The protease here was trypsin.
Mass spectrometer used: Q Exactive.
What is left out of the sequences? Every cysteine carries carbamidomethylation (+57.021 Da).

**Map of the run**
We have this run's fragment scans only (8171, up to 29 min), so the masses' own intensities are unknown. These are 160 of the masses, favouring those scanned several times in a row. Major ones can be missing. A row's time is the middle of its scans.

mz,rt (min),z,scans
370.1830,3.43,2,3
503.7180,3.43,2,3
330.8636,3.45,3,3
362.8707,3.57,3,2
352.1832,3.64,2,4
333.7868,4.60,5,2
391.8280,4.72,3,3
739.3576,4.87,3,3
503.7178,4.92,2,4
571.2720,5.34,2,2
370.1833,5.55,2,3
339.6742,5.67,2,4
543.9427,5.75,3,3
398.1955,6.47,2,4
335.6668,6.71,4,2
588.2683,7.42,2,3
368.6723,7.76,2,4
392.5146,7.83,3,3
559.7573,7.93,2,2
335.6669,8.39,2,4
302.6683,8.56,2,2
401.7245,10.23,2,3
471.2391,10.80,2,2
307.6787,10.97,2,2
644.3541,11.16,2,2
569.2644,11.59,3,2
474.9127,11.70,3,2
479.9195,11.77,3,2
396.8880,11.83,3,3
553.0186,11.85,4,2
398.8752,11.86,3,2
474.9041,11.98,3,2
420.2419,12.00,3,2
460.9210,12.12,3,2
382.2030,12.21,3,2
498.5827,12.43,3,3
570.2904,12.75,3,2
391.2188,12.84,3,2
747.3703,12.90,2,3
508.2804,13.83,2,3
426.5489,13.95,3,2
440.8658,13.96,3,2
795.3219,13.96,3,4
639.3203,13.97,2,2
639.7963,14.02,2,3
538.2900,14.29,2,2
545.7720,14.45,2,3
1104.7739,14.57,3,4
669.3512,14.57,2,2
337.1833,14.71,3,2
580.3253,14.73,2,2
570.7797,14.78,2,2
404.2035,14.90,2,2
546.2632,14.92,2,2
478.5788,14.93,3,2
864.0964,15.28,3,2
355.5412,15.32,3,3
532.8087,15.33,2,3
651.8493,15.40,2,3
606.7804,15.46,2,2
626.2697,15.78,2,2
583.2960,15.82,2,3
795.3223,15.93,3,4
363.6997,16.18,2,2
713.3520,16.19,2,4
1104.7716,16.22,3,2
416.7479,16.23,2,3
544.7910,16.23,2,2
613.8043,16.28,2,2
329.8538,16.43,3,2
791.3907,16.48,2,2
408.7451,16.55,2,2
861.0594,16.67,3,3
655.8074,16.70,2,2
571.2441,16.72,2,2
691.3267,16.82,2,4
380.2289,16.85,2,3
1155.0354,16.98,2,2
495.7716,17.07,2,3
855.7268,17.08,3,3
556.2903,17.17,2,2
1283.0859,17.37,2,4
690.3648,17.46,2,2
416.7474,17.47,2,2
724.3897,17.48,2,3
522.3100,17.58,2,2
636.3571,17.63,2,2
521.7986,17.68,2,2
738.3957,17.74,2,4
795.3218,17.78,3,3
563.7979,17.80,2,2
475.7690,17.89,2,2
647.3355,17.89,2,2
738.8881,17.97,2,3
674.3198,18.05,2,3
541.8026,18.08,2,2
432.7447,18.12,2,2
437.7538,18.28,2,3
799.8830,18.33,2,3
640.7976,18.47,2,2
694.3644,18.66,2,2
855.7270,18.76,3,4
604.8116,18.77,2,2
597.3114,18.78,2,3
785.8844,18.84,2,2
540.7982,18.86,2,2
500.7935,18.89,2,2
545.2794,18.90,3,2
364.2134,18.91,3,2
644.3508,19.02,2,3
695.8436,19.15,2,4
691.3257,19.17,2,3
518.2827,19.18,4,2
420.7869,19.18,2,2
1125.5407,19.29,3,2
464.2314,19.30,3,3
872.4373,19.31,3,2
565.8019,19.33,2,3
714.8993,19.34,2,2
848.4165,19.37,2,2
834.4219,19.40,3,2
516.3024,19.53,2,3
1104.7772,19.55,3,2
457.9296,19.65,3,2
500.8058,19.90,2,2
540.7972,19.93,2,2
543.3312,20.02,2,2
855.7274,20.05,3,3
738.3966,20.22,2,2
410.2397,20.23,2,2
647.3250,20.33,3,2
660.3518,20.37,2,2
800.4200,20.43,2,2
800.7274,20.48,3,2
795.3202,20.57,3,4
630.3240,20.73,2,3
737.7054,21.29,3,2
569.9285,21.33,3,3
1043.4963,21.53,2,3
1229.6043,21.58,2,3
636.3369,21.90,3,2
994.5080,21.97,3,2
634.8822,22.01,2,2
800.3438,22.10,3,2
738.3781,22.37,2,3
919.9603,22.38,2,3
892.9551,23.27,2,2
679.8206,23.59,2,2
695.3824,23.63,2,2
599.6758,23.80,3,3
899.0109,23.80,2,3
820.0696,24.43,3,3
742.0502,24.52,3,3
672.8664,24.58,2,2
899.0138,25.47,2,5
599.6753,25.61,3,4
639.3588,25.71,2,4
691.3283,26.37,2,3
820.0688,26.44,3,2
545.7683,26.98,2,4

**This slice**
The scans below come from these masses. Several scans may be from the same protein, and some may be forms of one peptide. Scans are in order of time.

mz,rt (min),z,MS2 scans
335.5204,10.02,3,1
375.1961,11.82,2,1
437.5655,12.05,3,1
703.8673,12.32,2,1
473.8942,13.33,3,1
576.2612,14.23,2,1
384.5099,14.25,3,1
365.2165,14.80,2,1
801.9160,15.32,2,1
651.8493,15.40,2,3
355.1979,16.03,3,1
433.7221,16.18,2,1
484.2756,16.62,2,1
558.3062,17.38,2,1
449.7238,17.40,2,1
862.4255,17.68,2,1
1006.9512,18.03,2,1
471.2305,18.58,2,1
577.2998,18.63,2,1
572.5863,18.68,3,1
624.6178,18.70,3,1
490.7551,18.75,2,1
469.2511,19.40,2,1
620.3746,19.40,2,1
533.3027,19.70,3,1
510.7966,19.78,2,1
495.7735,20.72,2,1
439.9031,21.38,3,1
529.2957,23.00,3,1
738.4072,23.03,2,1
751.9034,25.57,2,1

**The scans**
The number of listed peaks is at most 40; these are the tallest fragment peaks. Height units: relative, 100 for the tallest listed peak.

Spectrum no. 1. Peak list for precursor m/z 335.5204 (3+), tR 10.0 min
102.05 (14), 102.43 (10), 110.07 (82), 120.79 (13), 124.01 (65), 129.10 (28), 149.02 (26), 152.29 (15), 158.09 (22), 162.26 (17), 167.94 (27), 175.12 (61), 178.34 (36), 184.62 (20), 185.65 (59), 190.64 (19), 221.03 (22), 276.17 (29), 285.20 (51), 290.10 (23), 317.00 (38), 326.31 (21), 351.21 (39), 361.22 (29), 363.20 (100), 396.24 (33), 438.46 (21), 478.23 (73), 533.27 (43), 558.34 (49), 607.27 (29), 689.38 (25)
Interpreted peaks:
| m/z | ion |
|---|---|
| 175.12 | y_1 +R |
| 276.17 | y_2 +T |
| 363.20 | y_3 +S |
| 478.23 | y_4 +D |
| 607.27 | y_5 +E |
| 285.20 | b_2 +RK |
| 158.09 | y_1-17 |
| 190.64 | b_3-18^2 |
| 102.05 | imm(E) |
Candidate sequences:
1. RKLEDSTR (very strong, 99%)

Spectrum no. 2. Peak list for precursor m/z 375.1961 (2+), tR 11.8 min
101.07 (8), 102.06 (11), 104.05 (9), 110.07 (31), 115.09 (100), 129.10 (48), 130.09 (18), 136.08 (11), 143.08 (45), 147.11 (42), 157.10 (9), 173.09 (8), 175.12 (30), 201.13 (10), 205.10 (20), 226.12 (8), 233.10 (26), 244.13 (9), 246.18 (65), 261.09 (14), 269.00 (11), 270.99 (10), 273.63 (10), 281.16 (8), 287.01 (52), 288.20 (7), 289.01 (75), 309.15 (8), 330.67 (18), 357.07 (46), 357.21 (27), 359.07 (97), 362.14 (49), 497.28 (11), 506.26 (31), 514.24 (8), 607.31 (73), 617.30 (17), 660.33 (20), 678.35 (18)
Interpreted peaks:
| m/z | ion |
|---|---|
| 147.11 | y_1 +K |
| 246.18 | y_2 +V |
| 506.26 | y_4 +ME |
| 607.31 | y_5 +T |
| 678.35 | y_6 +A |
| 143.08 | b_2 +AA |
| 244.13 | b_3 +T |
| 129.10 | y_1-18 |
| 130.09 | y_1-17 |
| 357.21 | y_3-18 |
| 660.33 | y_6-18 |
| 330.67 | y_6-18^2 |
| 226.12 | b_3-18 |
| 115.09 | a_2 |
| 173.09 | internal AT |
| 205.10 | internal TM-28 |
| 233.10 | internal TM |
| 261.09 | internal ME |
| 362.14 | internal TME |
| 102.06 | imm(E) |
| 104.05 | imm(M) |
Candidate sequences:
1. AATMEVK (very strong, 98%)

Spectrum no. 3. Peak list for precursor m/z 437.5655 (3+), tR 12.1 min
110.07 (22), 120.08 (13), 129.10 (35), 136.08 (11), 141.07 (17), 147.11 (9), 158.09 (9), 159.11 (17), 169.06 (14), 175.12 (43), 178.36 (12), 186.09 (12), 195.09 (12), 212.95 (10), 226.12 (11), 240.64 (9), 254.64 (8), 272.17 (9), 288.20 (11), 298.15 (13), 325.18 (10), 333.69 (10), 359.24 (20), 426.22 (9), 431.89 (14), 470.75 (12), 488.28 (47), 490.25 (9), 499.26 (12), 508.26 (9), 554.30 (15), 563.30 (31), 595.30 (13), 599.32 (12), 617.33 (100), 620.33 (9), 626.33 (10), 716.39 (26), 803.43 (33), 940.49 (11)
Interpreted peaks:
| m/z | ion |
|---|---|
| 175.12 | y_1 +R |
| 288.20 | y_2 +L |
| 359.24 | y_3 +A |
| 488.28 | y_4 +E |
| 617.33 | y_5 +E |
| 716.39 | y_6 +V |
| 803.43 | y_7 +S |
| 940.49 | y_8 +H |
| 470.75 | y_8^2 |
| 499.26 | y_9^2 +G |
| 563.30 | y_10^2 +K |
| 620.33 | y_11^2 +N |
| 186.09 | b_2 +AN |
| 508.26 | b_5 +KGH |
| 254.64 | b_5^2 |
| 595.30 | b_6 +S |
| 298.15 | b_6^2 |
| 599.32 | y_5-18 |
| 554.30 | y_10-18^2 |
| 169.06 | b_2-17 |
| 490.25 | b_5-18 |
| 158.09 | a_2 |
| 431.89 | p-17^3 |
| 195.09 | internal GH |
| 110.07 | imm(H) |
Candidate sequences:
1. ANKGHSVEEALR (very strong, 99%)

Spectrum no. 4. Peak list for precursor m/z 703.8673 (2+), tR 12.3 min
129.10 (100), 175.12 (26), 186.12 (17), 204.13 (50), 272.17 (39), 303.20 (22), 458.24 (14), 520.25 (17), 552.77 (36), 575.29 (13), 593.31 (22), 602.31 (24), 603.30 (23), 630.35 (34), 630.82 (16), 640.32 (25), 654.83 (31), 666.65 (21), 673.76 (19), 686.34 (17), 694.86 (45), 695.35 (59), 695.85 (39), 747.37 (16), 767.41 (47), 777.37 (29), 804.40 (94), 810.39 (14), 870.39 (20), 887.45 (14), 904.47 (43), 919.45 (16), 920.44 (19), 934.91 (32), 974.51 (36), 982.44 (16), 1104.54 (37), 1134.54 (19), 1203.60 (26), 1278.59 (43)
Interpreted peaks:
| m/z | ion |
|---|---|
| 204.13 | y_2 +GK |
| 303.20 | y_3 +V |
| 630.35 | y_7 |
| 767.41 | y_8 +H |
| 904.47 | y_9 +H |
| 640.32 | b_6 |
| 777.37 | b_7 +H |
| 919.45 | b_9 +AA |
| 1104.54 | b_11 +GQ |
| 552.77 | b_11^2 |
| 1203.60 | b_12 +V |
| 602.31 | b_12^2 |
| 630.82 | b_13^2 +G |
| 129.10 | y_1-18 |
| 186.12 | y_2-18 |
| 887.45 | y_9-17 |
| 593.31 | b_12-18^2 |
| 694.86 | p-18^2 |
| 695.35 | p-17^2 |
Candidate sequences:
1. FGQGIHHAAGQVGK (very strong, 99%)

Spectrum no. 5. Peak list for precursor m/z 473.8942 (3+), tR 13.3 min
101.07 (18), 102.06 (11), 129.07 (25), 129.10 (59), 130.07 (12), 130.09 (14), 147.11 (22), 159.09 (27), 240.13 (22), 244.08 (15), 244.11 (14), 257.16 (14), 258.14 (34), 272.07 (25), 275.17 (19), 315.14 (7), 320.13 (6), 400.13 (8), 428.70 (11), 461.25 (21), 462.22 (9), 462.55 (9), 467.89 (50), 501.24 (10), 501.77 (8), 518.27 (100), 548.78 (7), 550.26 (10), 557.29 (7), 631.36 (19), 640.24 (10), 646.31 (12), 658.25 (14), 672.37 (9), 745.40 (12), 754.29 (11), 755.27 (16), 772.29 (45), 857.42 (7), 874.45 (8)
Interpreted peaks:
| m/z | ion |
|---|---|
| 147.11 | y_1 +K |
| 275.17 | y_2 +Q |
| 461.25 | y_3 +W |
| 518.27 | y_4 +G |
| 631.36 | y_5 +L |
| 745.40 | y_6 +N |
| 874.45 | y_7 +E |
| 501.77 | y_8^2 +K |
| 646.31 | y_10^2 +CE |
| 129.10 | y_1-18 |
| 130.09 | y_1-17 |
| 257.16 | y_2-18 |
| 258.14 | y_2-17 |
| 501.24 | y_4-17 |
| 857.42 | y_7-17 |
| 557.29 | y_9-18^2 |
| 272.07 | b_2-17 |
| 400.13 | b_3-18 |
| 658.25 | b_5-17 |
| 772.29 | b_6-17 |
| 101.07 | a_1 |
| 467.89 | p-18^3 |
| 244.11 | internal GW |
| 315.14 | internal WQ |
| 102.06 | imm(E) |
| 159.09 | imm(W) |
Candidate sequences:
1. QCEKENLGWQK (very strong, 99%)

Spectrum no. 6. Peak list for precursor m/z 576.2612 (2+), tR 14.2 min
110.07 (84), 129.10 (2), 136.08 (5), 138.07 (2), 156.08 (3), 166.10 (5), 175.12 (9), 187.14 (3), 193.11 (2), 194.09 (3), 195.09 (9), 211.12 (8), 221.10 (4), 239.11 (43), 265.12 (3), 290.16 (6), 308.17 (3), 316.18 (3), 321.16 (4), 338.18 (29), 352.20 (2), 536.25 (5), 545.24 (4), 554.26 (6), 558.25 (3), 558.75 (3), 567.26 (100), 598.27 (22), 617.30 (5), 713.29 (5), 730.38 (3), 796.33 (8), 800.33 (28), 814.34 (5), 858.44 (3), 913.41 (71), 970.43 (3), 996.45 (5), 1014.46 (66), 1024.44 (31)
Interpreted peaks:
| m/z | ion |
|---|---|
| 175.12 | y_1 +R |
| 338.18 | y_2 +Y |
| 598.27 | y_4 +ME |
| 713.29 | y_5 +D |
| 800.33 | y_6 +S |
| 913.41 | y_7 +L |
| 1014.46 | y_8 +T |
| 239.11 | b_2 +HT |
| 352.20 | b_3 +L |
| 554.26 | b_5 +SD |
| 814.34 | b_7 +ME |
| 321.16 | y_2-17 |
| 996.45 | y_8-18 |
| 221.10 | b_2-18 |
| 536.25 | b_5-18 |
| 796.33 | b_7-18 |
| 211.12 | a_2 |
| 567.26 | p-18^2 |
| 110.07 | imm(H) |
| 136.08 | imm(Y) |
Candidate sequences:
1. HTLSDMEYR (very strong, 99%)

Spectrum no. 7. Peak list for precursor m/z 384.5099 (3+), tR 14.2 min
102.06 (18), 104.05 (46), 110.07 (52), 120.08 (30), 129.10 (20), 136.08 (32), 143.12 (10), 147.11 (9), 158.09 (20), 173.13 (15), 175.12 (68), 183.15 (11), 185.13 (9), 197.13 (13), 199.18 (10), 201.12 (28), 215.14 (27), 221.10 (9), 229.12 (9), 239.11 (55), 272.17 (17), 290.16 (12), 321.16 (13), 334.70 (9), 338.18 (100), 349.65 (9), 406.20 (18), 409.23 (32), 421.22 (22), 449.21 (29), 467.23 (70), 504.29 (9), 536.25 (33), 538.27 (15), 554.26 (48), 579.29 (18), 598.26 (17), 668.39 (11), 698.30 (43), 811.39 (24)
Same neutral mass as scan 6, at another charge and at about the same time. Shared peaks include scan 6's b_2, b_5, y_1, y_2 and y_4.
Interpreted peaks:
| m/z | ion |
|---|---|
| 175.12 | y_1 +R |
| 338.18 | y_2 +Y |
| 467.23 | y_3 +E |
| 598.26 | y_4 +M |
| 239.11 | b_2 +HT |
| 554.26 | b_5 +LSD |
| 158.09 | y_1-17 |
| 321.16 | y_2-17 |
| 449.21 | y_3-18 |
| 221.10 | b_2-18 |
| 421.22 | b_4-18 |
| 536.25 | b_5-18 |
| 173.13 | internal LS-28 |
| 197.13 | internal TL-18 |
| 201.12 | internal LS |
| 215.14 | internal TL |
| 102.06 | imm(E) |
| 104.05 | imm(M) |
| 110.07 | imm(H) |
| 136.08 | imm(Y) |
Candidate sequences:
1. HTLSDMEYR (very strong, 99%)

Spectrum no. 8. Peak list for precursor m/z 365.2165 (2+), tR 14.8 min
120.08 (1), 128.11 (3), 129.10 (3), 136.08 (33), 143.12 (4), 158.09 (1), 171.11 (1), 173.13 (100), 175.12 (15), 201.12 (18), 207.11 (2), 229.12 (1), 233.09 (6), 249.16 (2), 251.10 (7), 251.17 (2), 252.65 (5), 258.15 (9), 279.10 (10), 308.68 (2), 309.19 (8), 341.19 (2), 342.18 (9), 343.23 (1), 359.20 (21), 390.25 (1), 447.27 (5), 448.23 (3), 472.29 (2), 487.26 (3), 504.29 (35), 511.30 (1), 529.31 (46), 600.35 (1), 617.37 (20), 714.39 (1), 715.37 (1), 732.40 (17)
Interpreted peaks:
| m/z | ion |
|---|---|
| 175.12 | y_1 +R |
| 359.20 | y_3 +PS |
| 472.29 | y_4 +I |
| 529.31 | y_5 +G |
| 201.12 | b_2 +SL |
| 258.15 | b_3 +G |
| 158.09 | y_1-17 |
| 341.19 | y_3-18 |
| 342.18 | y_3-17 |
| 511.30 | y_5-18 |
| 173.13 | a_2 |
| 143.12 | internal LG-28 |
| 171.11 | internal LG |
Candidate sequences:
1. SLGIPSR (strong, 95%)

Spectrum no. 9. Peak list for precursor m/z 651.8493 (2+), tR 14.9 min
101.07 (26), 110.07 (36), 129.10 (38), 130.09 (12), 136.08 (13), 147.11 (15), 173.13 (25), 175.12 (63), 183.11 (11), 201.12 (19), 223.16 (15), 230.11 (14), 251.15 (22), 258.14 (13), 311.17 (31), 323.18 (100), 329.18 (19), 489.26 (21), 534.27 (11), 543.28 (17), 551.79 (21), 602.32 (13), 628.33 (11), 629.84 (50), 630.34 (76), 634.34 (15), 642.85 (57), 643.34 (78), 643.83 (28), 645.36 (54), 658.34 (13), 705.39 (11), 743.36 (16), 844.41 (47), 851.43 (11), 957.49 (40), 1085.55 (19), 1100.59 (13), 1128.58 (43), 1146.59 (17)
Interpreted peaks:
| m/z | ion |
|---|---|
| 175.12 | y_1 +R |
| 489.26 | y_3 +WQ |
| 645.36 | y_4 +R |
| 551.79 | y_8^2 |
| 602.32 | y_9^2 +T |
| 201.12 | b_2 +VT |
| 329.18 | b_3 +Q |
| 658.34 | b_6 +LTD |
| 1128.58 | b_9 +RWQ |
| 628.33 | y_4-17 |
| 743.36 | y_5-17 |
| 844.41 | y_6-17 |
| 957.49 | y_7-17 |
| 1085.55 | y_8-17 |
| 543.28 | y_8-17^2 |
| 183.11 | b_2-18 |
| 311.17 | b_3-18 |
| 173.13 | a_2 |
| 1100.59 | a_9 |
| 642.85 | p-18^2 |
| 643.34 | p-17^2 |
| 230.11 | internal TQ |
| 101.07 | imm(Q) |
Candidate sequences:
1. VTQLTDRWQR (very strong, 99%)

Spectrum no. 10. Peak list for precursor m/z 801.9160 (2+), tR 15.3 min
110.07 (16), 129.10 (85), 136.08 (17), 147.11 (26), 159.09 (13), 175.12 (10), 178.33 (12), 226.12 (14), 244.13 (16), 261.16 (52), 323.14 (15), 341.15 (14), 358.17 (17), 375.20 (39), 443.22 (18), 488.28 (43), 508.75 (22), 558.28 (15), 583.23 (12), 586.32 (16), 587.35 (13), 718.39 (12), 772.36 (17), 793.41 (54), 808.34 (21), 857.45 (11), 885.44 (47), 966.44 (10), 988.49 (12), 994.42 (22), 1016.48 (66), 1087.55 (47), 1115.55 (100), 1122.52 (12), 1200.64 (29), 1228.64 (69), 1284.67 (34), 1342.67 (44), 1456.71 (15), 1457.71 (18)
Interpreted peaks:
| m/z | ion |
|---|---|
| 147.11 | y_1 +K |
| 261.16 | y_2 +N |
| 375.20 | y_3 +N |
| 488.28 | y_4 +L |
| 587.35 | y_5 +V |
| 718.39 | y_6 +M |
| 772.36 | b_6 |
| 885.44 | b_7 +I |
| 443.22 | b_7^2 |
| 1016.48 | b_8 +M |
| 508.75 | b_8^2 |
| 1115.55 | b_9 +V |
| 558.28 | b_9^2 |
| 1228.64 | b_10 +L |
| 1342.67 | b_11 +N |
| 1456.71 | b_12 +N |
| 129.10 | y_1-18 |
| 244.13 | y_2-17 |
| 358.17 | y_3-17 |
| 341.15 | b_3-18 |
| 857.45 | a_7 |
| 988.49 | a_8 |
| 1087.55 | a_9 |
| 1200.64 | a_10 |
| 793.41 | p-17^2 |
| 1457.71 | b_12 isotope |
Candidate sequences:
1. TQEREQIMVLNNK (very strong, 99%)

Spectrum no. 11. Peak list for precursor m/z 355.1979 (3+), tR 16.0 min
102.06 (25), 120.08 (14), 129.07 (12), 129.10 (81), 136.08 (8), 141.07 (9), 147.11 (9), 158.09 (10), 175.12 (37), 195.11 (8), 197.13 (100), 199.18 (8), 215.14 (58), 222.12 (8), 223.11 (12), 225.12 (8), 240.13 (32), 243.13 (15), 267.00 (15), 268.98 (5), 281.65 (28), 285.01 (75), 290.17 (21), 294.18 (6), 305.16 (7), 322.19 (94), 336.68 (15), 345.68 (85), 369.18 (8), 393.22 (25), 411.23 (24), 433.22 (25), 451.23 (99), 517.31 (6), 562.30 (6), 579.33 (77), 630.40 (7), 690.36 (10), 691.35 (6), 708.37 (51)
Interpreted peaks:
| m/z | ion |
|---|---|
| 175.12 | y_1 +R |
| 322.19 | y_2 +F |
| 451.23 | y_3 +E |
| 579.33 | y_4 +K |
| 290.17 | y_4^2 |
| 708.37 | y_5 +E |
| 411.23 | y_6^2 +L |
| 243.13 | b_2 +EL |
| 158.09 | y_1-17 |
| 305.16 | y_2-17 |
| 433.22 | y_3-18 |
| 562.30 | y_4-17 |
| 281.65 | y_4-17^2 |
| 690.36 | y_5-18 |
| 345.68 | y_5-18^2 |
| 225.12 | b_2-18 |
| 102.06 | a_1 |
| 215.14 | a_2 |
| 120.08 | imm(F) |
Candidate sequences:
1. ELLEKEFR (very strong, 99%)

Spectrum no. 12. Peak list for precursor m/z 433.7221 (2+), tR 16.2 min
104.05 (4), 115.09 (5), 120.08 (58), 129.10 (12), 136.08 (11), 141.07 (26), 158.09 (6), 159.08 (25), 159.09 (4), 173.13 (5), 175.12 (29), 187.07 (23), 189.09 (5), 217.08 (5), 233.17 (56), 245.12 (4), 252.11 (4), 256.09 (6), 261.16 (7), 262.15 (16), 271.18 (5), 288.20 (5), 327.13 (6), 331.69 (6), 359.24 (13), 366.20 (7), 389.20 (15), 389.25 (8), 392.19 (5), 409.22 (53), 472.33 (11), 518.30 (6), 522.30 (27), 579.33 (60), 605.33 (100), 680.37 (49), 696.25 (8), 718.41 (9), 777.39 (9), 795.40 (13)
Interpreted peaks:
| m/z | ion |
|---|---|
| 175.12 | y_1 +R |
| 262.15 | y_2 +S |
| 409.22 | y_3 +F |
| 522.30 | y_4 +L |
| 579.33 | y_5 +G |
| 680.37 | y_6 +T |
| 795.40 | y_7 +D |
| 187.07 | b_2 +AD |
| 158.09 | y_1-17 |
| 245.12 | y_2-17 |
| 392.19 | y_3-17 |
| 331.69 | y_6-18^2 |
| 777.39 | y_7-18 |
| 389.20 | y_7-18^2 |
| 327.13 | b_4-18 |
| 159.08 | a_2 |
| 189.09 | internal DT-28 |
| 217.08 | internal DT |
| 233.17 | internal LF-28 |
| 261.16 | internal LF |
| 120.08 | imm(F) |
Candidate sequences:
1. ADTGLFSR (very strong, 99%)

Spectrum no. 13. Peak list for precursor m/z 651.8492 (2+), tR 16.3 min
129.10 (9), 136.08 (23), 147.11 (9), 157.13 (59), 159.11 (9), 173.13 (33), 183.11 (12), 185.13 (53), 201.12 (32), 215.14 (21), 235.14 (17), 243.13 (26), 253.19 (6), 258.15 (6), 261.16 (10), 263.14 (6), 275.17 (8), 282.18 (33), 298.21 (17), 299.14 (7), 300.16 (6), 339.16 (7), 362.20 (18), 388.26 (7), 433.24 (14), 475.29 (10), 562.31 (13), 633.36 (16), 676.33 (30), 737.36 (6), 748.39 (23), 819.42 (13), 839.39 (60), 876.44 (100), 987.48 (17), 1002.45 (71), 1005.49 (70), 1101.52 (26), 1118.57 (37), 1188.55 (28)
Interpreted peaks:
| m/z | ion |
|---|---|
| 147.11 | y_1 +K |
| 275.17 | y_2 +Q |
| 388.26 | y_3 +L |
| 475.29 | y_4 +S |
| 633.36 | y_6 +AS |
| 748.39 | y_7 +D |
| 819.42 | y_8 +A |
| 876.44 | y_9 +G |
| 1005.49 | y_10 +E |
| 1118.57 | y_11 +I |
| 185.13 | b_2 +AI |
| 298.21 | b_3 +I |
| 129.10 | y_1-18 |
| 258.15 | y_2-17 |
| 987.48 | y_10-18 |
| 157.13 | a_2 |
| 215.14 | internal IE-28 |
| 243.13 | internal IE |
| 300.16 | internal IEG |
Candidate sequences:
1. AIIEGADASSLQK (very strong, 99%)
Probable co-eluting peptide: ISVYYNEATGGK, 2+, precursor 651.32. Ions: b_2 201.12, y_3 261.16, y_4 362.20, y_5 433.24, y_7 676.33, y_8 839.39, y_9 1002.45, y_10 1101.52, y_11 1188.55

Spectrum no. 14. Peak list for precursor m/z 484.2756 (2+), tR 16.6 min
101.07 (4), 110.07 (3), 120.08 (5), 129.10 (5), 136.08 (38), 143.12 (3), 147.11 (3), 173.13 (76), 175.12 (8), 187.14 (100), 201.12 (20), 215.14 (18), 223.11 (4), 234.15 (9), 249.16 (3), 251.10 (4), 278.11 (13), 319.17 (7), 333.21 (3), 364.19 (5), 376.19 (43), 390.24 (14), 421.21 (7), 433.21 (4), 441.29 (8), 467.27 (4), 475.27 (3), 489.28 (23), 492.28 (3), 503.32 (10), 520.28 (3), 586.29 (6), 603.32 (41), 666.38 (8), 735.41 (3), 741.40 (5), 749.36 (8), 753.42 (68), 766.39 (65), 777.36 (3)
Interpreted peaks:
| m/z | ion |
|---|---|
| 147.11 | y_1 +K |
| 234.15 | y_2 +S |
| 333.21 | y_3 +V |
| 390.24 | y_4 +G |
| 503.32 | y_5 +I |
| 666.38 | y_6 +Y |
| 753.42 | y_7 +S |
| 215.14 | b_2 +TL |
| 129.10 | y_1-18 |
| 735.41 | y_7-18 |
| 187.14 | a_2 |
| 475.27 | p-18^2 |
| 223.11 | internal SY-28 |
| 251.10 | internal SY |
| 421.21 | internal SYIG |
| 136.08 | imm(Y) |
Candidate sequences:
1. TLSYIGVSK (very strong, 99%)
Probable co-eluting peptide: SLYNLGGSR, 2+, precursor 483.75. Ions: y_1 175.12, b_2 201.12, y_3 319.17, b_3 364.19, y_4 376.19, y_5 489.28, y_6 603.32, y_7 766.39

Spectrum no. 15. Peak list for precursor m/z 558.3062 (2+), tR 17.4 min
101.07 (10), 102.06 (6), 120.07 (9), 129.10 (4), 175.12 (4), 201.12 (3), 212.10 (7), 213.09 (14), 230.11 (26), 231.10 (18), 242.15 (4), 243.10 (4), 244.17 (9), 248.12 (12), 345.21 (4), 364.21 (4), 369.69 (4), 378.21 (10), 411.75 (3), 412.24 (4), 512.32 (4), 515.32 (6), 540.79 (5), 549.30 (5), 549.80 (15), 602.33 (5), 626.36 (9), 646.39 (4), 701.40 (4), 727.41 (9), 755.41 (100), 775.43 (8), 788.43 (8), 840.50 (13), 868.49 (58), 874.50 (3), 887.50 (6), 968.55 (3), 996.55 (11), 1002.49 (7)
Interpreted peaks:
| m/z | ion |
|---|---|
| 120.07 | y_1 +T |
| 248.12 | y_2 +Q |
| 868.49 | b_8 |
| 996.55 | b_9 +Q |
| 102.06 | y_1-18 |
| 230.11 | y_2-18 |
| 231.10 | y_2-17 |
| 626.36 | b_6-17 |
| 840.50 | a_8 |
| 968.55 | a_9 |
| 549.30 | p-18^2 |
| 549.80 | p-17^2 |
| 101.07 | imm(Q) |
Candidate sequences:
1. KATQTIQPQT (weak, 55%)
2. KATQTIPQQT (very weak, 5%)

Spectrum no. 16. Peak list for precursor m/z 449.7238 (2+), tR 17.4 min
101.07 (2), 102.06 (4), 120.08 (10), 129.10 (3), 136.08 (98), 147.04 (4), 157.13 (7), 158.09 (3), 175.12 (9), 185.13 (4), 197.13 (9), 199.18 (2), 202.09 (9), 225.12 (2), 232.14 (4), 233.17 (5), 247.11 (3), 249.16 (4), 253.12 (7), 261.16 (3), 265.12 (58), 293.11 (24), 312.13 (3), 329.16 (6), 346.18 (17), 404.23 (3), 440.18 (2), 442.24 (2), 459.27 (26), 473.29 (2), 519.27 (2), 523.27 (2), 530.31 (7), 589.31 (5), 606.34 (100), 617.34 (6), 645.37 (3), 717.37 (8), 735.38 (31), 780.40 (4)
Interpreted peaks:
| m/z | ion |
|---|---|
| 175.12 | y_1 +R |
| 232.14 | y_2 +G |
| 346.18 | y_3 +N |
| 459.27 | y_4 +L |
| 606.34 | y_5 +F |
| 735.38 | y_6 +E |
| 293.11 | b_2 +YE |
| 440.18 | b_3 +F |
| 158.09 | y_1-17 |
| 329.16 | y_3-17 |
| 442.24 | y_4-17 |
| 589.31 | y_5-17 |
| 717.37 | y_6-18 |
| 265.12 | a_2 |
| 233.17 | internal FL-28 |
| 261.16 | internal FL |
| 102.06 | imm(E) |
| 120.08 | imm(F) |
| 136.08 | imm(Y) |
Candidate sequences:
1. YEFLNGR (very strong, 99%)

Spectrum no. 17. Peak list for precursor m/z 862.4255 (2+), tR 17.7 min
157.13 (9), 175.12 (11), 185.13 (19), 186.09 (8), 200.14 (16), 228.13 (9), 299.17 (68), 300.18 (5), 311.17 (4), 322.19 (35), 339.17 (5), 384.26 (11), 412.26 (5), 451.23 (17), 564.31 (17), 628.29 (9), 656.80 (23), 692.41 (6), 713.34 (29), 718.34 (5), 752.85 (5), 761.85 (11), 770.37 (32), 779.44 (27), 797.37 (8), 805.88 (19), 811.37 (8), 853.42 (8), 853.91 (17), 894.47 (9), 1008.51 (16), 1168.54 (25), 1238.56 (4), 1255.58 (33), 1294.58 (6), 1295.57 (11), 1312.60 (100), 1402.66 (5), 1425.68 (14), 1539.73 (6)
Interpreted peaks:
| m/z | ion |
|---|---|
| 175.12 | y_1 +R |
| 322.19 | y_2 +F |
| 451.23 | y_3 +E |
| 564.31 | y_4 +L |
| 692.41 | y_5 +K |
| 779.44 | y_6 +S |
| 894.47 | y_7 +D |
| 1008.51 | y_8 +N |
| 1168.54 | y_9 +C |
| 1255.58 | y_10 +S |
| 628.29 | y_10^2 |
| 1312.60 | y_11 +G |
| 656.80 | y_11^2 |
| 1425.68 | y_12 +L |
| 713.34 | y_12^2 |
| 1539.73 | y_13 +N |
| 770.37 | y_13^2 |
| 805.88 | y_14^2 +A |
| 185.13 | b_2 +IA |
| 299.17 | b_3 +N |
| 412.26 | b_4 +L |
| 1402.66 | b_13 |
| 1238.56 | y_10-17 |
| 1294.58 | y_11-18 |
| 1295.57 | y_11-17 |
| 761.85 | y_13-17^2 |
| 797.37 | y_14-17^2 |
| 157.13 | a_2 |
| 384.26 | a_4 |
| 853.42 | p-18^2 |
| 853.91 | p-17^2 |
| 186.09 | internal AN |
| 200.14 | internal NL-28 |
| 228.13 | internal NL |
Candidate sequences:
1. IANLGSCNDSKLEFR (very strong, 99%)

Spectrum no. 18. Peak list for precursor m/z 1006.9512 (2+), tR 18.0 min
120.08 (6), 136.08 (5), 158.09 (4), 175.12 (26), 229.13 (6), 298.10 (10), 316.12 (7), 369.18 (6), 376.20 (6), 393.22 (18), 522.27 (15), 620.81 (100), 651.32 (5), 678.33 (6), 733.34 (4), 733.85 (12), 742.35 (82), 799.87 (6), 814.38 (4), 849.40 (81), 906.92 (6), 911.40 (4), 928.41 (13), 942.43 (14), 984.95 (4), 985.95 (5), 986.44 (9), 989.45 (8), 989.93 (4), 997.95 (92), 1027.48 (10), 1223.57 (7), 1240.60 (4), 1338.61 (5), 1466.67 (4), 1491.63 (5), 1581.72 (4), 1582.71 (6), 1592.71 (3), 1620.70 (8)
Interpreted peaks:
| m/z | ion |
|---|---|
| 175.12 | y_1 +R |
| 393.22 | y_3 +FA |
| 522.27 | y_4 +E |
| 651.32 | y_5 +E |
| 814.38 | y_6 +Y |
| 928.41 | y_7 +N |
| 1027.48 | y_8 +V |
| 1240.60 | y_10 +GR |
| 620.81 | y_10^2 |
| 678.33 | y_11^2 +D |
| 742.35 | y_12^2 +Q |
| 799.87 | y_13^2 +D |
| 849.40 | y_14^2 +V |
| 906.92 | y_15^2 +D |
| 942.43 | y_16^2 +A |
| 316.12 | b_3 +EAD |
| 1491.63 | b_13 |
| 1620.70 | b_14 +E |
| 158.09 | y_1-17 |
| 229.13 | y_2-17 |
| 376.20 | y_3-17 |
| 911.40 | y_7-17 |
| 1223.57 | y_10-17 |
| 1338.61 | y_11-17 |
| 1466.67 | y_12-17 |
| 733.34 | y_12-18^2 |
| 733.85 | y_12-17^2 |
| 1581.72 | y_13-17 |
| 298.10 | b_3-18 |
| 997.95 | p-18^2 |
| 120.08 | imm(F) |
| 136.08 | imm(Y) |
Candidate sequences:
1. EADVDQDGRVNYEEFAR (very strong, 99%)

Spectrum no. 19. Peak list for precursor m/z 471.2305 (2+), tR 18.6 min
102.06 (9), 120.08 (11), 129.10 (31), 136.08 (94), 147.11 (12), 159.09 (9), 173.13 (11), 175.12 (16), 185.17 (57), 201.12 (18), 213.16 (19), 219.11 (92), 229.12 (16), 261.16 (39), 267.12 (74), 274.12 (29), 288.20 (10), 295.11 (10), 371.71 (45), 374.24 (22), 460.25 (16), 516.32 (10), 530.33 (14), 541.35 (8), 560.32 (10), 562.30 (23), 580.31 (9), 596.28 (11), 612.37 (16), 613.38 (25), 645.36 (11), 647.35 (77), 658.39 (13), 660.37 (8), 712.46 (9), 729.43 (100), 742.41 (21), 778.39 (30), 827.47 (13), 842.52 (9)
Interpreted peaks:
| m/z | ion |
|---|---|
| 147.11 | y_1 +K |
| 261.16 | y_2 +N |
| 374.24 | y_3 +I |
| 560.32 | y_4 +W |
| 647.35 | y_5 +S |
| 778.39 | y_6 +M |
| 295.11 | b_2 +YM |
| 129.10 | y_1-18 |
| 267.12 | a_2 |
| 136.08 | imm(Y) |
| 159.09 | imm(W) |
Candidate sequences:
1. YMSWINK (very strong, 99%)

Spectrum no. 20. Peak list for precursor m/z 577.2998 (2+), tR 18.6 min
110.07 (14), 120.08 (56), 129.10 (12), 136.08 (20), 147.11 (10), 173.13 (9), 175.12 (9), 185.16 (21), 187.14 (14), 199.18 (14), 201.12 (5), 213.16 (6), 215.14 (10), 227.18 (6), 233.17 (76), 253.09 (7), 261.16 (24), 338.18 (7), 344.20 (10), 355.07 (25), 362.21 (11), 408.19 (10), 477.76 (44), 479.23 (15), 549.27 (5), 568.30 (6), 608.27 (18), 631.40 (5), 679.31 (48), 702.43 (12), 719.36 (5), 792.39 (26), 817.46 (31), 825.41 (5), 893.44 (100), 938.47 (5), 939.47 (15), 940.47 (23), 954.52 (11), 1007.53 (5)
Interpreted peaks:
| m/z | ion |
|---|---|
| 147.11 | y_1 +K |
| 408.19 | y_3 +CT |
| 479.23 | y_4 +A |
| 608.27 | y_5 +E |
| 679.31 | y_6 +A |
| 792.39 | y_7 +L |
| 893.44 | y_8 +T |
| 261.16 | b_2 +FI |
| 362.21 | b_3 +T |
| 129.10 | y_1-18 |
| 344.20 | b_3-18 |
| 233.17 | a_2 |
| 568.30 | p-18^2 |
| 187.14 | internal IT-28 |
| 215.14 | internal IT |
| 120.08 | imm(F) |
Candidate sequences:
1. FITLAEACTK (very strong, 99%)

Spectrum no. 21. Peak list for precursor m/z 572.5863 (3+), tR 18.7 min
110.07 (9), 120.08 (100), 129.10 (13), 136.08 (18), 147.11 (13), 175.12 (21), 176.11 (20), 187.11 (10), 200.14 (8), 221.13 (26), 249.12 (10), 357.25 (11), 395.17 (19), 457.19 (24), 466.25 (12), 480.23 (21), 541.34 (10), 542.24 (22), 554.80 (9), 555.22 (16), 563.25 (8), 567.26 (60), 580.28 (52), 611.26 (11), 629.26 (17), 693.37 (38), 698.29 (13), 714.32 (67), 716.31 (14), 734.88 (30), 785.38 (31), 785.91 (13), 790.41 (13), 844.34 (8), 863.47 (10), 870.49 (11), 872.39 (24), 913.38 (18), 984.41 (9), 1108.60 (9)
Interpreted peaks:
| m/z | ion |
|---|---|
| 175.12 | y_1 +R |
| 480.23 | y_4 +SMS |
| 567.26 | y_5 +S |
| 714.32 | y_6 +F |
| 872.39 | y_8 +SA |
| 395.17 | b_3 +[Acetyl]-SHQ |
| 542.24 | b_4 +F |
| 629.26 | b_5 +S |
| 716.31 | b_6 +S |
| 611.26 | b_5-18 |
| 698.29 | b_6-18 |
| 913.38 | b_8-18 |
| 457.19 | b_8-18^2 |
| 984.41 | b_9-18 |
| 110.07 | imm(H) |
| 120.08 | imm(F) |
Candidate sequences:
1. [Acetyl]-SHQFSSQSAFSSMSR (very strong, 99%)

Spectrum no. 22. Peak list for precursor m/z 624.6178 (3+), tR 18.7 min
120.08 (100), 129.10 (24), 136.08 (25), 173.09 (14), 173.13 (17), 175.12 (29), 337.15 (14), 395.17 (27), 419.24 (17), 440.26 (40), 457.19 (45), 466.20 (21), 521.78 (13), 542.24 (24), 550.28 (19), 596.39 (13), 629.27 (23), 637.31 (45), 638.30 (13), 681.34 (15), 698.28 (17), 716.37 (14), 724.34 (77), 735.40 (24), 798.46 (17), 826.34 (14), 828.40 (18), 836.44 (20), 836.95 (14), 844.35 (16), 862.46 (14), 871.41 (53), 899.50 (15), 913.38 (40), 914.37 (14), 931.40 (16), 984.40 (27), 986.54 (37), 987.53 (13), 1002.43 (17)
Relative to scan 21, the neutral mass is about 156.09 Da heavier. Recurring here: scan 21's b_3, b_4, b_5 and y_1.
Interpreted peaks:
| m/z | ion |
|---|---|
| 175.12 | y_1 +R |
| 395.17 | b_3 +[Acetyl]-SHQ |
| 542.24 | b_4 +F |
| 629.27 | b_5 +S |
| 844.35 | b_7 +SQ |
| 931.40 | b_8 +S |
| 466.20 | b_8^2 |
| 1002.43 | b_9 +A |
| 698.28 | b_6-18 |
| 826.34 | b_7-18 |
| 913.38 | b_8-18 |
| 914.37 | b_8-17 |
| 457.19 | b_8-18^2 |
| 120.08 | imm(F) |
Candidate sequences:
1. [Acetyl]-SHQFSSQSAFSSMSRR (strong, 90%)

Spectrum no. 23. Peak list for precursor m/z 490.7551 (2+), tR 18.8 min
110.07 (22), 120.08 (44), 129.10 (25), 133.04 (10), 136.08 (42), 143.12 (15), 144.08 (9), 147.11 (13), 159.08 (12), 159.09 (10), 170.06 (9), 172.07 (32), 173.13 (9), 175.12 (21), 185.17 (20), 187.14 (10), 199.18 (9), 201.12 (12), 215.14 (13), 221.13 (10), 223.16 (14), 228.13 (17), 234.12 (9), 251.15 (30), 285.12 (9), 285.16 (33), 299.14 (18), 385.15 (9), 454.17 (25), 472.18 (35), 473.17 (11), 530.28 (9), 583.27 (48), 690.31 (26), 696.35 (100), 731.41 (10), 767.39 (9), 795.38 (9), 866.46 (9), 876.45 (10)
Interpreted peaks:
| m/z | ion |
|---|---|
| 175.12 | y_1 +R |
| 583.27 | y_4 +FCT |
| 696.35 | y_5 +L |
| 866.46 | y_7 +GI |
| 172.07 | b_2 +NG |
| 285.16 | b_3 +I |
| 144.08 | a_2 |
| 120.08 | imm(F) |
| 133.04 | imm(C(cam)) |
Candidate sequences:
1. NGILFCTR (very strong, 98%)

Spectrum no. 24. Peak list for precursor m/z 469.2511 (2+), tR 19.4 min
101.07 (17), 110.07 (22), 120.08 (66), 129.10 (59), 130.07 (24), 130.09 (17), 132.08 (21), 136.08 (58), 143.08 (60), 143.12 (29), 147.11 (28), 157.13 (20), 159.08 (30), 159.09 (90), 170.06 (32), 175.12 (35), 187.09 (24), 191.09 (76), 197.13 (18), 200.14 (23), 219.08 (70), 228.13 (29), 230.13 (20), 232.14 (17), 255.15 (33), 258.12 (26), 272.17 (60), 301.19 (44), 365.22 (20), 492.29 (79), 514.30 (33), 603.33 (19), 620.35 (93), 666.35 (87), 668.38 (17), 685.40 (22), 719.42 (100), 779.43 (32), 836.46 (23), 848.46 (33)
Interpreted peaks:
| m/z | ion |
|---|---|
| 147.11 | y_1 +K |
| 365.22 | y_3 +FA |
| 666.35 | y_6 +SDV |
| 779.43 | y_7 +I |
| 836.46 | y_8 +G |
| 159.08 | b_2 +TG |
| 129.10 | y_1-18 |
| 130.09 | y_1-17 |
| 120.08 | imm(F) |
Candidate sequences:
1. TGISDVFAK (moderate, 80%)
2. SMVQFIGR (very weak, 5%)

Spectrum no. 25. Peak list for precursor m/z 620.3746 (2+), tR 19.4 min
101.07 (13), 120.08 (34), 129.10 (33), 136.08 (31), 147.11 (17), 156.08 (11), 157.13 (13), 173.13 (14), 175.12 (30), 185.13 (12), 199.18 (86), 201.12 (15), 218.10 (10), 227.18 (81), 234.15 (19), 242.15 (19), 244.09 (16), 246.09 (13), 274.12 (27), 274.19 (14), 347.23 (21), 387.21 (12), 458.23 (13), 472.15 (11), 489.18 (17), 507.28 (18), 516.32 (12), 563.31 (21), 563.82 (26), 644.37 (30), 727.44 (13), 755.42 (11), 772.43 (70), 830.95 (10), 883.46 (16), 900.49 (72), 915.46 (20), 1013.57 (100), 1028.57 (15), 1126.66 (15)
Interpreted peaks:
| m/z | ion |
|---|---|
| 175.12 | y_1 +R |
| 274.19 | y_2 +V |
| 516.32 | y_4 +EL |
| 644.37 | y_5 +Q |
| 772.43 | y_6 +Q |
| 900.49 | y_7 +Q |
| 1013.57 | y_8 +L |
| 1126.66 | y_9 +L |
| 227.18 | b_2 +IL |
| 199.18 | a_2 |
| 242.15 | internal LQ |
| 101.07 | imm(Q) |
Candidate sequences:
1. ILLQQQELVR (very strong, 99%)

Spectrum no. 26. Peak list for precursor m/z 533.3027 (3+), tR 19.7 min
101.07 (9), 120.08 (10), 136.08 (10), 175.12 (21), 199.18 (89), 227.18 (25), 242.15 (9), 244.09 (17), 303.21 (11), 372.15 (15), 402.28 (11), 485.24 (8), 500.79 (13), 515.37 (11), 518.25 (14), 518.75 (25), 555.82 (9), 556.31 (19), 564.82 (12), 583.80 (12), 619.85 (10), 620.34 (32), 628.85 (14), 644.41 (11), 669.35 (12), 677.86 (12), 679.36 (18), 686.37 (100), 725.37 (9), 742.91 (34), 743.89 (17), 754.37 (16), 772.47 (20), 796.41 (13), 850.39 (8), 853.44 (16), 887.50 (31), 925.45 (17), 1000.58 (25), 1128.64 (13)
Interpreted peaks:
| m/z | ion |
|---|---|
| 175.12 | y_1 +R |
| 303.21 | y_2 +K |
| 402.28 | y_3 +V |
| 515.37 | y_4 +L |
| 644.41 | y_5 +E |
| 772.47 | y_6 +Q |
| 887.50 | y_7 +D |
| 1000.58 | y_8 +L |
| 500.79 | y_8^2 |
| 1128.64 | y_9 +Q |
| 564.82 | y_9^2 |
| 628.85 | y_10^2 +Q |
| 686.37 | y_11^2 +D |
| 742.91 | y_12^2 +L |
| 227.18 | b_2 +LL |
| 555.82 | y_9-18^2 |
| 556.31 | y_9-17^2 |
| 619.85 | y_10-18^2 |
| 620.34 | y_10-17^2 |
| 677.86 | y_11-17^2 |
| 199.18 | a_2 |
| 242.15 | internal QL |
| 244.09 | internal DQ |
| 372.15 | internal DQQ |
| 485.24 | internal LDQQ |
| 101.07 | imm(Q) |
Candidate sequences:
1. LLDQQLDQELVKR (very strong, 99%)

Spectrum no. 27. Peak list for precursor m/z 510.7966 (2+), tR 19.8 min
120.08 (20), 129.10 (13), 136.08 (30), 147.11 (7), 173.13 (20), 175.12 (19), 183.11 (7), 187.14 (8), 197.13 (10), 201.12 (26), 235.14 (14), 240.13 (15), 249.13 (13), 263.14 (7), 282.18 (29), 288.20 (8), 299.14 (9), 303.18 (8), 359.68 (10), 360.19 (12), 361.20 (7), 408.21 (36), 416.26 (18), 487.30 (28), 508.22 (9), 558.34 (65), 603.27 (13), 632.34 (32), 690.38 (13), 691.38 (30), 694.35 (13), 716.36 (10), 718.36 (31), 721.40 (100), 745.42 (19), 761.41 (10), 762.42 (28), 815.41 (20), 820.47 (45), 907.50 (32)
Interpreted peaks:
| m/z | ion |
|---|---|
| 175.12 | y_1 +R |
| 303.18 | y_2 +Q |
| 416.26 | y_3 +L |
| 487.30 | y_4 +A |
| 558.34 | y_5 +A |
| 721.40 | y_6 +Y |
| 361.20 | y_6^2 |
| 820.47 | y_7 +V |
| 907.50 | y_8 +S |
| 201.12 | b_2 +LS |
| 183.11 | b_2-18 |
| 282.18 | b_3-18 |
| 173.13 | a_2 |
| 235.14 | internal VY-28 |
| 263.14 | internal VY |
| 136.08 | imm(Y) |
Candidate sequences:
1. LSVYAALQR (very strong, 99%)

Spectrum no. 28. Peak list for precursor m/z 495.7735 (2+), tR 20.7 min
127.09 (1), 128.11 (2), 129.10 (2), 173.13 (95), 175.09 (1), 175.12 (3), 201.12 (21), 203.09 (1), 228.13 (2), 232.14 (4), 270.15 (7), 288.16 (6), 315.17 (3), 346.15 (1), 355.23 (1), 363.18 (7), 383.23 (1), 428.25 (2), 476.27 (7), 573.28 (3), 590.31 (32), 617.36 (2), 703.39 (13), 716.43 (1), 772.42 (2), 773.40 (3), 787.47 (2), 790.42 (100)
Interpreted peaks:
| m/z | ion |
|---|---|
| 175.12 | y_1 +R |
| 232.14 | y_2 +G |
| 363.18 | y_3 +M |
| 476.27 | y_4 +L |
| 590.31 | y_5 +N |
| 703.39 | y_6 +I |
| 790.42 | y_7 +S |
| 201.12 | b_2 +SI |
| 288.16 | b_3 +S |
| 346.15 | y_3-17 |
| 573.28 | y_5-17 |
| 772.42 | y_7-18 |
| 773.40 | y_7-17 |
| 270.15 | b_3-18 |
| 383.23 | b_4-18 |
| 173.13 | a_2 |
| 228.13 | internal IN |
| 315.17 | internal SIN |
| 428.25 | internal ISIN |
Candidate sequences:
1. SISINLMGR (very strong, 99%)

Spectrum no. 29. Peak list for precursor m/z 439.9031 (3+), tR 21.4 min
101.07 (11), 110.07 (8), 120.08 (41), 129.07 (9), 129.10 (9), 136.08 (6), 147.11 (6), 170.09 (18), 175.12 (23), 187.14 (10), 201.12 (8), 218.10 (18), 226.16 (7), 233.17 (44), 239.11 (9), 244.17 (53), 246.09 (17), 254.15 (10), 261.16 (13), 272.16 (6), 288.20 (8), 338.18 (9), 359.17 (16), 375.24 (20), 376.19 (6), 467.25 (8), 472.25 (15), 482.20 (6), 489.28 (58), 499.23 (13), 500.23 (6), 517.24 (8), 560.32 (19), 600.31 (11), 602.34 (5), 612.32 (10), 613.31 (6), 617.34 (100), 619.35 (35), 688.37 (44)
Interpreted peaks:
| m/z | ion |
|---|---|
| 175.12 | y_1 +R |
| 288.20 | y_2 +L |
| 375.24 | y_3 +S |
| 489.28 | y_4 +N |
| 560.32 | y_5 +A |
| 617.34 | y_6 +G |
| 688.37 | y_7 +A |
| 602.34 | y_12^2 |
| 246.09 | b_2 +NM |
| 359.17 | b_3 +L |
| 517.24 | b_5 +GT |
| 472.25 | y_4-17 |
| 600.31 | y_6-17 |
| 499.23 | b_5-18 |
| 612.32 | b_6-18 |
| 218.10 | a_2 |
| 101.07 | internal AG-28 |
| 129.07 | internal AG |
| 201.12 | internal SL |
| 254.15 | internal LGT-18 |
| 272.16 | internal LGT |
Candidate sequences:
1. NMLGTLAGANSLR (very strong, 99%)

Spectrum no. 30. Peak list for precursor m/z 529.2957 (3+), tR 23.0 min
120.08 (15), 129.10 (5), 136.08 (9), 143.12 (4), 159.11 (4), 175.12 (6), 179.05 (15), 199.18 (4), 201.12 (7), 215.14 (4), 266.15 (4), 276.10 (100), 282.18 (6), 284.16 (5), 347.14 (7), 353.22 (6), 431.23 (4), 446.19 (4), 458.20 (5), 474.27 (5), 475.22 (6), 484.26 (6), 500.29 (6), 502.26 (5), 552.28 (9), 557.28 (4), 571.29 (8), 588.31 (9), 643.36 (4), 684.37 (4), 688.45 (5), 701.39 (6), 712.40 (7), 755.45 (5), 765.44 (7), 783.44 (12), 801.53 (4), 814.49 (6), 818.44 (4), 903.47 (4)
Interpreted peaks:
| m/z | ion |
|---|---|
| 175.12 | y_1 +R |
| 475.22 | y_4 +DNA |
| 588.31 | y_5 +I |
| 701.39 | y_6 +L |
| 814.49 | y_7 +L |
| 347.14 | b_3 +MTN |
| 458.20 | y_4-17 |
| 571.29 | y_5-17 |
| 684.37 | y_6-17 |
Candidate sequences:
1. MTNAQIILLIDNAR (strong, 90%)

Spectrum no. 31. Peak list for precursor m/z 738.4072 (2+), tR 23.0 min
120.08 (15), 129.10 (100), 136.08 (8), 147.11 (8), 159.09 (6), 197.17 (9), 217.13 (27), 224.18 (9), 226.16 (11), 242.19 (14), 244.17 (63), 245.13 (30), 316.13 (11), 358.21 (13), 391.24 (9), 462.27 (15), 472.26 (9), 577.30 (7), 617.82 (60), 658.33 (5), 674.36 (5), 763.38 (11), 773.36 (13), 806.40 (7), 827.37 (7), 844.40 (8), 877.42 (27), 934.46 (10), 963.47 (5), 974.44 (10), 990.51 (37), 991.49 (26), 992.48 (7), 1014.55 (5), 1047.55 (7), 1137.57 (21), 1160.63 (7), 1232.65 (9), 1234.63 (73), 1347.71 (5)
Interpreted peaks:
| m/z | ion |
|---|---|
| 147.11 | y_1 +K |
| 244.17 | y_2 +P |
| 391.24 | y_3 +F |
| 462.27 | y_4 +A |
| 577.30 | y_5 +D |
| 763.38 | y_6 +W |
| 877.42 | y_7 +N |
| 990.51 | y_8 +L |
| 1137.57 | y_9 +F |
| 1234.63 | y_10 +P |
| 617.82 | y_10^2 |
| 1347.71 | y_11 +L |
| 674.36 | y_11^2 |
| 242.19 | b_2 +KL |
| 1014.55 | b_8 |
| 1232.65 | b_10 +AF |
| 129.10 | y_1-18 |
| 226.16 | y_2-18 |
| 224.18 | b_2-18 |
| 217.13 | internal PF-28 |
| 245.13 | internal PF |
| 358.21 | internal LPF |
| 472.26 | internal PFLN |
| 658.33 | internal PFLNW |
| 773.36 | internal PFLNWD |
| 120.08 | imm(F) |
| 159.09 | imm(W) |
Candidate sequences:
1. KLPFLNWDAFPK (very strong, 99%)
Probable co-eluting peptide: WELLQQVDTSTR, 2+, precursor 738.38. Ions: b_2 316.13, y_7 806.40, y_8 934.46, y_9 1047.55, y_10 1160.63

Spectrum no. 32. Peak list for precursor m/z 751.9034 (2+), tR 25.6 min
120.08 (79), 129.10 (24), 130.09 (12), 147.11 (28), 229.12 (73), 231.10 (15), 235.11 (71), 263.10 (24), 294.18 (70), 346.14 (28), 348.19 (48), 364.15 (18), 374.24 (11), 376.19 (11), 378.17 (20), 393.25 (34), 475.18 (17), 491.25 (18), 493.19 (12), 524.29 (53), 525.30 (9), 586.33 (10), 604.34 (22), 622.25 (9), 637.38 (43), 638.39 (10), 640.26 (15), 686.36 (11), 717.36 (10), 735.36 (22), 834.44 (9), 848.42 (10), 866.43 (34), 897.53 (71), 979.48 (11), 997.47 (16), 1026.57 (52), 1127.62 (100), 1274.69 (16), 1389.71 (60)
Interpreted peaks:
| m/z | ion |
|---|---|
| 147.11 | y_1 +K |
| 294.18 | y_2 +F |
| 393.25 | y_3 +V |
| 524.29 | y_4 +M |
| 637.38 | y_5 +L |
| 897.53 | y_7 +FL |
| 1026.57 | y_8 +E |
| 1127.62 | y_9 +T |
| 1274.69 | y_10 +F |
| 1389.71 | y_11 +D |
| 229.12 | b_2 +ID |
| 376.19 | b_3 +F |
| 866.43 | b_7 |
| 129.10 | y_1-18 |
| 130.09 | y_1-17 |
| 686.36 | y_11-18^2 |
| 848.42 | b_7-18 |
| 348.19 | a_3 |
| 235.11 | internal DF-28 |
| 263.10 | internal DF |
| 346.14 | internal DFT-18 |
| 364.15 | internal DFT |
| 374.24 | internal FLL |
| 378.17 | internal FTE |
| 491.25 | internal TEFL |
| 493.19 | internal DFTE |
| 120.08 | imm(F) |
Candidate sequences:
1. IDFTEFLLMVFK (very strong, 99%)

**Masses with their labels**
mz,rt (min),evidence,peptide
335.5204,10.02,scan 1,RKLEDSTR
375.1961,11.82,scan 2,AATMEVK
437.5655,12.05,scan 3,ANKGHSVEEALR
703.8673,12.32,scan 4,FGQGIHHAAGQVGK
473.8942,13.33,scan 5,QCEKENLGWQK
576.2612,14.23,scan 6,HTLSDMEYR
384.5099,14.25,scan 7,HTLSDMEYR
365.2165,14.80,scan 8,SLGIPSR
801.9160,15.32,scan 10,TQEREQIMVLNNK
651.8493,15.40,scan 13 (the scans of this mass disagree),AIIEGADASSLQK
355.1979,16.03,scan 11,ELLEKEFR
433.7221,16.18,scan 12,ADTGLFSR
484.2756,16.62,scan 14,TLSYIGVSK
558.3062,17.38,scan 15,KATQTIQPQT (uncertain)
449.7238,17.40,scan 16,YEFLNGR
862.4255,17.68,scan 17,IANLGSCNDSKLEFR
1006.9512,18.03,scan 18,EADVDQDGRVNYEEFAR
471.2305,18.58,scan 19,YMSWINK
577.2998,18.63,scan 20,FITLAEACTK
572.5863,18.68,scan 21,[Acetyl]-SHQFSSQSAFSSMSR
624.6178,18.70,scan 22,[Acetyl]-SHQFSSQSAFSSMSRR
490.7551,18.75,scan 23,NGILFCTR
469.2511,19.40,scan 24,TGISDVFAK (uncertain)
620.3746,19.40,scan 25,ILLQQQELVR
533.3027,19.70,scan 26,LLDQQLDQELVKR
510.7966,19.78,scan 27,LSVYAALQR
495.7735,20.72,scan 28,SISINLMGR
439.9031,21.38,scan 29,NMLGTLAGANSLR
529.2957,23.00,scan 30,MTNAQIILLIDNAR
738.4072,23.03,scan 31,KLPFLNWDAFPK
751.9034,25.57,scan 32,IDFTEFLLMVFK